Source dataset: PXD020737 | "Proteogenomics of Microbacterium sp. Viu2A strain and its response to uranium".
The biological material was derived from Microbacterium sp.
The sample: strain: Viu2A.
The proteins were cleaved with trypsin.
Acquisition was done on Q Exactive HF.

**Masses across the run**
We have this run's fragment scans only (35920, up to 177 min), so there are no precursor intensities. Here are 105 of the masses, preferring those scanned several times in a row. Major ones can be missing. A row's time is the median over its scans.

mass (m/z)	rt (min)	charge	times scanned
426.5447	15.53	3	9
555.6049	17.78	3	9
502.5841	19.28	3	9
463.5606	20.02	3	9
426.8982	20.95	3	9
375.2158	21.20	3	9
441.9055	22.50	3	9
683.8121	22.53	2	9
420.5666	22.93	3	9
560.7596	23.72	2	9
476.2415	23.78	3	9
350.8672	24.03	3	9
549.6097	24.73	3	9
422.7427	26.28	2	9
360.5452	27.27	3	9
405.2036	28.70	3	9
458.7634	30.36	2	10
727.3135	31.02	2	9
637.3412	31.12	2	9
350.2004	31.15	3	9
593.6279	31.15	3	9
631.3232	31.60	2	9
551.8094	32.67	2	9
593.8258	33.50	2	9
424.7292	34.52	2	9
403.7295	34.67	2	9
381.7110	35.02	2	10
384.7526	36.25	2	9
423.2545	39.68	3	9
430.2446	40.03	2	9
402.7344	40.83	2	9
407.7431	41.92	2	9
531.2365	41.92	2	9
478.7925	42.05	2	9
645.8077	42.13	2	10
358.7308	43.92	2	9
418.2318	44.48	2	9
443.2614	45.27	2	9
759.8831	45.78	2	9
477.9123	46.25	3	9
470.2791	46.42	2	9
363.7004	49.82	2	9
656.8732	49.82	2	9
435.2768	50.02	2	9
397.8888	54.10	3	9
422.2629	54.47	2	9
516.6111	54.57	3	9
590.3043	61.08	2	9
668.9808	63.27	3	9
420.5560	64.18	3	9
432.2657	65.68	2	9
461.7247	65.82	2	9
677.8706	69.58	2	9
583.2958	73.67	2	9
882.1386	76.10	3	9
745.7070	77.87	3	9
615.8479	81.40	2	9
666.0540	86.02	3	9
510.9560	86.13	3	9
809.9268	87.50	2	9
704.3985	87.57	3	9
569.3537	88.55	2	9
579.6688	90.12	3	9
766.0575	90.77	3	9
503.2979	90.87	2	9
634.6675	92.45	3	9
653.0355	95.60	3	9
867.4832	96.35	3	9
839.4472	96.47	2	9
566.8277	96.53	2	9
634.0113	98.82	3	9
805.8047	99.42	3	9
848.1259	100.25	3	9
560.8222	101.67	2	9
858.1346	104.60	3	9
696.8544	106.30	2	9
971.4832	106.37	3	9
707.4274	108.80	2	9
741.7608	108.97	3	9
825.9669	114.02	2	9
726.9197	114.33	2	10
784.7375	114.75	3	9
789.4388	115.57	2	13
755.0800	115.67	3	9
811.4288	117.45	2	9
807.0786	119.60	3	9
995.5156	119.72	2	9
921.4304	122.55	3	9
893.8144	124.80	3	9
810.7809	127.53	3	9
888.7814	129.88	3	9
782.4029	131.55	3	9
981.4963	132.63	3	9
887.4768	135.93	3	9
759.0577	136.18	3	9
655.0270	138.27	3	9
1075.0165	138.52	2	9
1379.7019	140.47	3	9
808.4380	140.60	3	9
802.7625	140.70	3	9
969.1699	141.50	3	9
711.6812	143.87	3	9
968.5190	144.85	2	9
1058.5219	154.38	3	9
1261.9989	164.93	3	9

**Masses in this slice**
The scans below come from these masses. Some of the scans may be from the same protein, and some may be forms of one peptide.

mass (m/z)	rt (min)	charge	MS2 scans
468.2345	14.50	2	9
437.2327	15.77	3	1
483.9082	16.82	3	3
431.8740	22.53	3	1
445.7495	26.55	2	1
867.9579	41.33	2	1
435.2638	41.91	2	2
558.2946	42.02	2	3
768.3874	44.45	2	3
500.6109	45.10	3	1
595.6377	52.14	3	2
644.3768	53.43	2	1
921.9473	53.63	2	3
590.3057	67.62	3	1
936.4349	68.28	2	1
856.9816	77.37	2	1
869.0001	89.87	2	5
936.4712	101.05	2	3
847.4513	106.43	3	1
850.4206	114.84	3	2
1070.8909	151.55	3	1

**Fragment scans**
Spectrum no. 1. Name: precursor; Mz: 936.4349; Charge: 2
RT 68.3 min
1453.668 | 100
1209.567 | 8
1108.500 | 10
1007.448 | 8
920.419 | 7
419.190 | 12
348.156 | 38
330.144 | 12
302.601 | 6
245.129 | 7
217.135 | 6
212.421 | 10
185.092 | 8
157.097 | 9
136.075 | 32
Best hit: SPYAPFTTSTMQQEAGR [90%]
Source protein: DNA topoisomerase 1 (topA_1, A0A4Y4B4J7, Microbacterium maritypicum)
Labelled peaks: y13 = 1453.668, b3 = 348.156, imm(Y) = 136.075, b3-18 = 330.144, b4 = 419.190, y10 = 1108.500, a2 = 157.097, b2 = 185.092, y11 = 1209.567, y9 = 1007.448, y8 = 920.419, int. PF = 245.129, int. PF-28 = 217.135

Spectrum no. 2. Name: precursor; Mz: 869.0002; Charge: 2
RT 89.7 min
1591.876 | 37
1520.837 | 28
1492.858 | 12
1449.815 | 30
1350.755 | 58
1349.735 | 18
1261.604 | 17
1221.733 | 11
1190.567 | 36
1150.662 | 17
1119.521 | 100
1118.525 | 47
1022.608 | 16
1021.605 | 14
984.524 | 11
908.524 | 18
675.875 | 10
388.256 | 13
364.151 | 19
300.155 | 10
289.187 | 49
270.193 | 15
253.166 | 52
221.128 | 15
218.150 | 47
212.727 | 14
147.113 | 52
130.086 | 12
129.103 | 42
Best hit: LRPELLGEIQAEVAAK [90%]
Source protein: Fructose-bisphosphate aldolase (fbaA, A0AAD3X654, Microbacterium maritypicum)
Labelled peaks: y1 = 147.113, b2-17 = 253.166, y3 = 289.187, y2 = 218.150, y1-18 = 129.103, b12 = 1349.735, b8 = 908.524, b9+i = 1022.608, b2 = 270.193, b9 = 1021.605, y4 = 388.256, y1-17 = 130.086, int. LGE = 300.155

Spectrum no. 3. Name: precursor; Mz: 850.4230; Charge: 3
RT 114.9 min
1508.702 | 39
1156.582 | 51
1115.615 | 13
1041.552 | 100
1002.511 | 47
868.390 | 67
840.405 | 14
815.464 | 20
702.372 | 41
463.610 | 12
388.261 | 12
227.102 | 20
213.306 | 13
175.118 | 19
Best hit: TDRYFNAPLSEVDPEIAEVLDR [90%]
Source protein: Serine hydroxymethyltransferase (NMQ05_05625, A0ACD4B882, Microbacterium maritypicum)
Labelled peaks: y9 = 1041.552, b7 = 868.390, y10 = 1156.582, y6 = 702.372, b13 = 1508.702, y7 = 815.464, int. PE = 227.102, y1 = 175.118

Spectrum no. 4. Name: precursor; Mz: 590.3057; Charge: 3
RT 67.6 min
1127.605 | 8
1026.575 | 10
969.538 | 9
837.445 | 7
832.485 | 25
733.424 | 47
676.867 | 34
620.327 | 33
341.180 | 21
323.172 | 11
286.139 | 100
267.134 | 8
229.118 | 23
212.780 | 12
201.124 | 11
Best hit: IDGMPGATGHVLSTSLGR [99%]
Source protein: DUF4191 domain-containing protein (PWF71_07630, A0AAJ5VE38, Microbacterium maritypicum)
Labelled peaks: b3 = 286.139, y7 = 733.424, y14(2+) = 676.867, y6 = 620.327, y8 = 832.485, b2 = 229.118, a2 = 201.124, y10 = 1026.575, y9 = 969.538, y11 = 1127.605

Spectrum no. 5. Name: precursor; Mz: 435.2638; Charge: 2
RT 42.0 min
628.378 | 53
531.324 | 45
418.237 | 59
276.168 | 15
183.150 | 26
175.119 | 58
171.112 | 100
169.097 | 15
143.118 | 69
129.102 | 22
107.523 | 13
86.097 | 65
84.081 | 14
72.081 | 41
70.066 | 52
Best hit: GLAPLAATR [99%]
Source protein: Amino acid permease (F6W70_04520, A0AAD3X5F0, Microbacterium maritypicum)
Labelled peaks: b2 = 171.112, a2 = 143.118, imm(L/I) = 86.097, y4 = 418.237, y1 = 175.119, y6 = 628.378, imm(P) = 70.066, y5 = 531.324, y2 = 276.168, int. AP = 169.097

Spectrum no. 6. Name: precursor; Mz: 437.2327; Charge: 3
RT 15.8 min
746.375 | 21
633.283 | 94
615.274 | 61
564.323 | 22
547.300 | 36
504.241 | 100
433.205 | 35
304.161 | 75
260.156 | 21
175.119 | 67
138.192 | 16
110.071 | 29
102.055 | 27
Best hit: KVHAQIEAEER [99%]
Source protein: Uncharacterized protein (NMQ05_02920, A0ACD4B7U6, Microbacterium maritypicum)
Labelled peaks: y4 = 504.241, y5 = 633.283, y2 = 304.161, y1 = 175.119, y5-18 = 615.274, b5-17 = 547.300, y3 = 433.205, imm(H) = 110.071, imm(E) = 102.055, b5 = 564.323, y6 = 746.375

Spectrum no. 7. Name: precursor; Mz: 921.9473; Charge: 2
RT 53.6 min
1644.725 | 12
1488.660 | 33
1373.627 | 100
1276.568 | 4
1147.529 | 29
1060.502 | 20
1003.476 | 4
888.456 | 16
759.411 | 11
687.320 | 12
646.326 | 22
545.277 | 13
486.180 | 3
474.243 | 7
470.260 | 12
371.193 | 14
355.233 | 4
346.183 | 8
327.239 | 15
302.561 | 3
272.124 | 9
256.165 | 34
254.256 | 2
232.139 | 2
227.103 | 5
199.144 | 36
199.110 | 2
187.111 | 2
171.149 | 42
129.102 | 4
Best hit: VVGVDPESGDEITAQNGR [99%]
Source protein: DNA topoisomerase 1 (topA_1, A0A4Y4B4J7, Microbacterium maritypicum)
Labelled peaks: y13 = 1373.627, a2 = 171.149, b2 = 199.144, b3 = 256.165, y14 = 1488.660, y11 = 1147.529, y6 = 646.326, y10 = 1060.502, y8 = 888.456, a4 = 327.239, int. VGVD = 371.193, y5 = 545.277, b5 = 470.260, y13(2+) = 687.320, y16 = 1644.725, y7 = 759.411, int. GVD = 272.124, y3 = 346.183, y4 = 474.243, int. PE = 227.103, b4 = 355.233, y12 = 1276.568, y9 = 1003.476, int. PESGD = 486.180, y2 = 232.139

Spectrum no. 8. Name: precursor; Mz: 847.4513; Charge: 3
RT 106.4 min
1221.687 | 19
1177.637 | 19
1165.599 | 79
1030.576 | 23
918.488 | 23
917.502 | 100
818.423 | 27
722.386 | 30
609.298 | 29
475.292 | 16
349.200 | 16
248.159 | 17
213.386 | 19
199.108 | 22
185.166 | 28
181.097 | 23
Best hit: VIGVGPHAAAYEPTFLVDDLTQVK [90%]
Source protein: HAD-IA family hydrolase (F6W70_14825, A0AAD3X1R6, Microbacterium maritypicum)
Labelled peaks: y8 = 917.502, b12 = 1165.599, a2 = 185.166, y7 = 818.423, int. PT-18 = 181.097, y9 = 1030.576, int. PT = 199.108, y10 = 1177.637, y4 = 475.292

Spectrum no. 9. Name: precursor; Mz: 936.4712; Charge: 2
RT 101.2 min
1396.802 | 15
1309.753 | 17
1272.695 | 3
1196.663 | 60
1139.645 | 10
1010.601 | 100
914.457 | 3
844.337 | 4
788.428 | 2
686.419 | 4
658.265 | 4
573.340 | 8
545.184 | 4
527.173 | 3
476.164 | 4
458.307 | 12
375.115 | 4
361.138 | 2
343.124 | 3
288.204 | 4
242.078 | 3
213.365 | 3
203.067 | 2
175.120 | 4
Best hit: DSGDTSLGEPQVLDAVIR [99%]
Source protein: Putative carbon starvation protein (MLI01_15980, A0A4Y4BA33, Microbacterium maritypicum)
Labelled peaks: y9 = 1010.601, y11 = 1196.663, y12 = 1309.753, y4 = 458.307, y10 = 1139.645, y5 = 573.340, b9-18 = 844.337, b5 = 476.164, y2 = 288.204, y6 = 686.419, b7-18 = 658.265, y1 = 175.120, b4 = 375.115, b6-18 = 545.184, b3-18 = 242.078, b2 = 203.067, int. SGDT = 361.138

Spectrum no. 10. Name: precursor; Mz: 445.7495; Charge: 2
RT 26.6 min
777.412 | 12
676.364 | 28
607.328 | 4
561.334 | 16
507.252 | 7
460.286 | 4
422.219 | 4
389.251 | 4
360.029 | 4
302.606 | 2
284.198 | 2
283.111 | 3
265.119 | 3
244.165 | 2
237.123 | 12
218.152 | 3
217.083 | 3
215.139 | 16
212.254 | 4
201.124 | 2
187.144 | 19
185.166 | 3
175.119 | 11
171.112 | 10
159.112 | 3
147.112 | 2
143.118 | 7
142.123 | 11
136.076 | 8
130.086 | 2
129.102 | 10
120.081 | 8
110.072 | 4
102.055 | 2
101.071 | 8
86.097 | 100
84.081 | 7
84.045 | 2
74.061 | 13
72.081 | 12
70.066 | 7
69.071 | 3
Best hit: ITDTATLR [99%]
Source protein: DNA topoisomerase 1 (topA_1, A0A4Y4B4J7, Microbacterium maritypicum)
Labelled peaks: imm(L/I) = 86.097, y6 = 676.364, a2 = 187.144, y5 = 561.334, b2 = 215.139, imm(T) = 74.061, y7 = 777.412, y1 = 175.119, y4 = 460.286, y3 = 389.251, int. TD = 217.083

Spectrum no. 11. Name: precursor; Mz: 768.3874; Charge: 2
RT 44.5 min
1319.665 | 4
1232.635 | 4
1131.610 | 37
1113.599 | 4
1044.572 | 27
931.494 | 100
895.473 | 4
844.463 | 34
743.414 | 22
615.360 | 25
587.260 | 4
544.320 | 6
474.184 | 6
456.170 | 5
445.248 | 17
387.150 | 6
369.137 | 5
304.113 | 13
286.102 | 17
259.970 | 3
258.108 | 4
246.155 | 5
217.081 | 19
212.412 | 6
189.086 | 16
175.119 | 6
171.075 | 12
Best hit: TDSTSLSTQAVQAAR [99%]
Source protein: DNA topoisomerase 1 (topA_1, A0A4Y4B4J7, Microbacterium maritypicum)
Labelled peaks: y9 = 931.494, y11 = 1131.610, y8 = 844.463, y10 = 1044.572, y6 = 615.360, y7 = 743.414, b2 = 217.081, y4 = 445.248, b3-18 = 286.102, a2 = 189.086, b3 = 304.113, y5 = 544.320, b4-18 = 387.150, y1 = 175.119, b5-18 = 474.184, y2 = 246.155, y11-18 = 1113.599, b6-18 = 587.260

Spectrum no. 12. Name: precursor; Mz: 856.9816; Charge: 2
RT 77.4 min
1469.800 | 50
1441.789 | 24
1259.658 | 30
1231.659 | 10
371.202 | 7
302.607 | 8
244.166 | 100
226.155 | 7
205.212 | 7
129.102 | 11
Best hit: RVDSVSQSLSSLPIPK [60%]
Source protein: DUF4191 domain-containing protein (PWF71_07630, A0AAJ5VE38, Microbacterium maritypicum), if the peptide is right
Labelled peaks: y2 = 244.166, b14 = 1469.800, b12 = 1259.658, y1-18 = 129.102, a12 = 1231.659, y2-18 = 226.155, b3 = 371.202

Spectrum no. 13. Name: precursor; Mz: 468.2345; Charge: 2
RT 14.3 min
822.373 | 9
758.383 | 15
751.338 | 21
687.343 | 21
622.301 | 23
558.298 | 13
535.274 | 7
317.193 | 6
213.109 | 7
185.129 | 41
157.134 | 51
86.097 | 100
Best hit: IAESAM(+15.99)AAR [99%]
Source protein: Fructose-bisphosphate aldolase (fbaA, A0AAD3X654, Microbacterium maritypicum)
Labelled peaks: imm(L/I) = 86.097, a2 = 157.134, b2 = 185.129, y6 = 622.301, y7-64 = 687.343, y7 = 751.338, y8-64 = 758.383, y6-64 = 558.298, y8 = 822.373, y5 = 535.274, y3 = 317.193

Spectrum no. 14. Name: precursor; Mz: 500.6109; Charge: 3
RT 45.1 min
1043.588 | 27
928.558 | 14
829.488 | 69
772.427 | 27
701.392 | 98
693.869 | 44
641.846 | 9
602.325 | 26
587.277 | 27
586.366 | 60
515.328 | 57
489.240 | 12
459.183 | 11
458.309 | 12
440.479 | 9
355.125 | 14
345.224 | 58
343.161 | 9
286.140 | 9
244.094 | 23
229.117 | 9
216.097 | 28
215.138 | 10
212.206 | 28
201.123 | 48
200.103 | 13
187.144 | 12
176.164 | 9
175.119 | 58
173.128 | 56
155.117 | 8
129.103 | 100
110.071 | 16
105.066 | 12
Best hit: LSQQDVKDAGIAVR [99%]
Source protein: Serine hydroxymethyltransferase (NMQ05_05625, A0ACD4B882, Microbacterium maritypicum)
Labelled peaks: y7 = 701.392, y8 = 829.488, y6 = 586.366, y1 = 175.119, y3 = 345.224, y5 = 515.328, a2 = 173.128, b2 = 201.123, y13(2+) = 693.869, int. SQ = 216.097, y10 = 1043.588, int. QD = 244.094, y9 = 928.558, y4 = 458.309, int. SQQD = 459.183, y12-17(2+) = 641.846, int. QDV = 343.161
Looks chimeric with: VEGLIGDAAR, 2+, precursor 500.77. Ions: b2 = 229.117, b3 = 286.140, y5 = 489.240, y6 = 602.325, y8 = 772.427

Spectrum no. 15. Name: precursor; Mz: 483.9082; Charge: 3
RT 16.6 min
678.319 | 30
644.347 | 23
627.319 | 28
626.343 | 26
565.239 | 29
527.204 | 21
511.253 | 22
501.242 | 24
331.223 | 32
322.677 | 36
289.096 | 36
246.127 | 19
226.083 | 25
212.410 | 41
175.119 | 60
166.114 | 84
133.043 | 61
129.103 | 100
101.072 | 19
Best hit: QDGKDYVPTDRR [90%]
Source protein: Putative carbon starvation protein (MLI01_15980, A0A4Y4BA33, Microbacterium maritypicum)
Labelled peaks: y2(2+) = 166.114, y1 = 175.119, y5(2+) = 322.677, y2 = 331.223, y5-17 = 627.319, y5-18 = 626.343, b2-18 = 226.083, y5 = 644.347, y8(2+) = 511.253, b5-17 = 527.204, a1 = 101.072

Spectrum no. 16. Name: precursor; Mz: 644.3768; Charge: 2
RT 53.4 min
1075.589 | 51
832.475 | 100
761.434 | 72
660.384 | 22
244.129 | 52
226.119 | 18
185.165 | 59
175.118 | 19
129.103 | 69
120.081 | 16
Best hit: VIDKATMAAVIR [90%]
Source protein: DUF4191 domain-containing protein (PWF71_07630, A0AAJ5VE38, Microbacterium maritypicum)
Labelled peaks: y8 = 832.475, y7 = 761.434, a2 = 185.165, int. DK = 244.129, y10 = 1075.589, y6 = 660.384, y1 = 175.118

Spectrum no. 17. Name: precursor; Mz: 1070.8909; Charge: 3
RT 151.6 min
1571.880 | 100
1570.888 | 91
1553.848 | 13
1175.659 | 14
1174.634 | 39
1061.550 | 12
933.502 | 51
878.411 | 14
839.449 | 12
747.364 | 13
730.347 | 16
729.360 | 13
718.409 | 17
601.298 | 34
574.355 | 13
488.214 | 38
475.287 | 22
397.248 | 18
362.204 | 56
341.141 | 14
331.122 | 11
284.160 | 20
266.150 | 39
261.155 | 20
Best hit: QQTFLEM(+15.99)IASENFVPVSVLQSQGSVLTNK [90%]
Source protein: Serine hydroxymethyltransferase (NMQ05_05625, A0ACD4B882, Microbacterium maritypicum)
Labelled peaks: y3 = 362.204, y9 = 933.502, int. PVS-18 = 266.150, y11 = 1174.634, b4-17 = 488.214, b5-17 = 601.298, y4 = 475.287, int. PVS = 284.160, y2 = 261.155, y7 = 718.409, b6-17 = 730.347, b3-17 = 341.141, b6 = 747.364, y5 = 574.355, b6-18 = 729.360, y10 = 1061.550, int. SEN = 331.122

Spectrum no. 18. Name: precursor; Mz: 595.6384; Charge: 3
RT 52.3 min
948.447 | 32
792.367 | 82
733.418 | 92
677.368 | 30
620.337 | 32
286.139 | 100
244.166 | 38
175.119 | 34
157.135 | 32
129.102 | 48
Against scan 4, this peptide measures about 16.00 Da heavier. Shared peaks include scan 4's b3, y6 and y7.
Best hit: IDGM(+15.99)PGATGHVLSTSLGR [55%]
Source protein: DUF4191 domain-containing protein (PWF71_07630, A0AAJ5VE38, Microbacterium maritypicum), if the peptide is right
Labelled peaks: b3 = 286.139, y7 = 733.418, y1 = 175.119, y6 = 620.337

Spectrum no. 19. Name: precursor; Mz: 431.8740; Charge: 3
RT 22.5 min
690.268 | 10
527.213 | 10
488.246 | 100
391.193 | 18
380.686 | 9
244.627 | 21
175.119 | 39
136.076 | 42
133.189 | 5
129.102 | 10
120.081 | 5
Against scan 15, the neutral mass is about 156.10 Da lighter. The peaks in common include that scan's y1. Moved by the same mass, divided by the ion's charge: scan 15's y5 to 488.246 (y4 here), y5(2+) to 244.627 (y4(2+) here).
Best hit: QDGKDYVPTDR [90%]
Source protein: Putative carbon starvation protein (MLI01_15980, A0A4Y4BA33, Microbacterium maritypicum)
Labelled peaks: y4 = 488.246, imm(Y) = 136.076, y1 = 175.119, y4(2+) = 244.627, y3 = 391.193, b6-17 = 690.268, b5-17 = 527.213

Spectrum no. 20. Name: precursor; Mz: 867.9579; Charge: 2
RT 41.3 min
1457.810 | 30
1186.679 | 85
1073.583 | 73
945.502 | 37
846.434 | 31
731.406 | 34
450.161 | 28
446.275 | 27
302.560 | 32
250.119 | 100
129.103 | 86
Best hit: NYDGVLKVDGEVGNKK [99%]
Source protein: Fructose-bisphosphate aldolase (fbaA, A0AAD3X654, Microbacterium maritypicum)
Labelled peaks: a2 = 250.119, y1-18 = 129.103, y11 = 1186.679, y10 = 1073.583, y9 = 945.502, y7 = 731.406, y8 = 846.434, y14 = 1457.810, b4 = 450.161, y4 = 446.275

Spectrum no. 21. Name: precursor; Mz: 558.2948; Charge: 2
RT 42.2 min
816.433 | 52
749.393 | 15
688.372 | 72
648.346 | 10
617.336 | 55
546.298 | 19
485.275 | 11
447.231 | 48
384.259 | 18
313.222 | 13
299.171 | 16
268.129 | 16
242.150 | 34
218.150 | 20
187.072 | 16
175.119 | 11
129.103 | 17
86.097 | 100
Best hit: DAIQAAVGNTR [99%]
Source protein: DNA topoisomerase 1 (topA_1, A0A4Y4B4J7, Microbacterium maritypicum)
Labelled peaks: imm(L/I) = 86.097, y7 = 688.372, y6 = 617.336, y8 = 816.433, y4 = 447.231, int. IQ = 242.150, y5 = 546.298, int. AAVG = 299.171, b2 = 187.072, y1 = 175.119

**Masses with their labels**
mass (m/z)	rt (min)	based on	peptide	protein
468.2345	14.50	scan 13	IAESAM(+15.99)AAR	fbaA
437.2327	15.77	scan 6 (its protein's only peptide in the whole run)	KVHAQIEAEER	Uncharacterized protein (A0ACD4B7U6) (rests on one peptide)
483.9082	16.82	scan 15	QDGKDYVPTDRR	Putative carbon starvation protein (A0A4Y4BA33)
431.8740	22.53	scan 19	QDGKDYVPTDR	Putative carbon starvation protein (A0A4Y4BA33)
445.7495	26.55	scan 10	ITDTATLR	DNA topoisomerase 1 (A0A4Y4B4J7)
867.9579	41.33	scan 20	NYDGVLKVDGEVGNKK	fbaA
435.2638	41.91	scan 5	GLAPLAATR	Amino acid permease (A0AAD3X5F0)
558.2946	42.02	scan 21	DAIQAAVGNTR	DNA topoisomerase 1 (A0A4Y4B4J7)
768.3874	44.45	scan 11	TDSTSLSTQAVQAAR	DNA topoisomerase 1 (A0A4Y4B4J7)
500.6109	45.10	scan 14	LSQQDVKDAGIAVR	Serine hydroxymethyltransferase (A0ACD4B882)
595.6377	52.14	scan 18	IDGM(+15.99)PGATGHVLSTSLGR (uncertain)	DUF4191 domain-containing protein (A0AAJ5VE38), if the peptide is right
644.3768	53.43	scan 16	VIDKATMAAVIR	DUF4191 domain-containing protein (A0AAJ5VE38)
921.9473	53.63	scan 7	VVGVDPESGDEITAQNGR	DNA topoisomerase 1 (A0A4Y4B4J7)
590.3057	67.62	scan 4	IDGMPGATGHVLSTSLGR	DUF4191 domain-containing protein (A0AAJ5VE38)
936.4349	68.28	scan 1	SPYAPFTTSTMQQEAGR	DNA topoisomerase 1 (A0A4Y4B4J7)
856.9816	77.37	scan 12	RVDSVSQSLSSLPIPK (uncertain)	DUF4191 domain-containing protein (A0AAJ5VE38), if the peptide is right
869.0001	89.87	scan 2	LRPELLGEIQAEVAAK	fbaA
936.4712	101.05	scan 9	DSGDTSLGEPQVLDAVIR	Putative carbon starvation protein (A0A4Y4BA33)
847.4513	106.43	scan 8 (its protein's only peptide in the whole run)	VIGVGPHAAAYEPTFLVDDLTQVK	HAD-IA family hydrolase (A0AAD3X1R6) (rests on one peptide)
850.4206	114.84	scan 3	TDRYFNAPLSEVDPEIAEVLDR	Serine hydroxymethyltransferase (A0ACD4B882)
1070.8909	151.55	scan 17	QQTFLEM(+15.99)IASENFVPVSVLQSQGSVLTNK	Serine hydroxymethyltransferase (A0ACD4B882)

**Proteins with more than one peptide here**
- Scans 1, 7, 10, 11 and 21: 5 peptides of DNA topoisomerase 1 (topA_1, A0A4Y4B4J7, Microbacterium maritypicum). These scans cover residues 129-139, 279-295, 322-336, 611-618 and 757-774 of its 953 residues.
- Scans 2, 13 and 20: 3 peptides of Fructose-bisphosphate aldolase (fbaA, A0AAD3X654, Microbacterium maritypicum). These scans cover residues 223-238, 293-308 and 318-326 of its 342 residues.
- Scans 3, 14 and 17: 3 peptides of Serine hydroxymethyltransferase (NMQ05_05625, A0ACD4B882, Microbacterium maritypicum). These scans cover residues 2-23, 28-56 and 303-316 of its 424 residues.
- Scans 4 and 16: 2 peptides of DUF4191 domain-containing protein (PWF71_07630, A0AAJ5VE38, Microbacterium maritypicum). These scans cover residues 93-110 and 196-207 of its 236 residues. Scans 12 and 18 may belong here too.
- Scans 9, 15 and 19: 3 peptides of Putative carbon starvation protein (MLI01_15980, A0A4Y4BA33, Microbacterium maritypicum). These scans cover residues 166-177 and 714-731 of its 811 residues.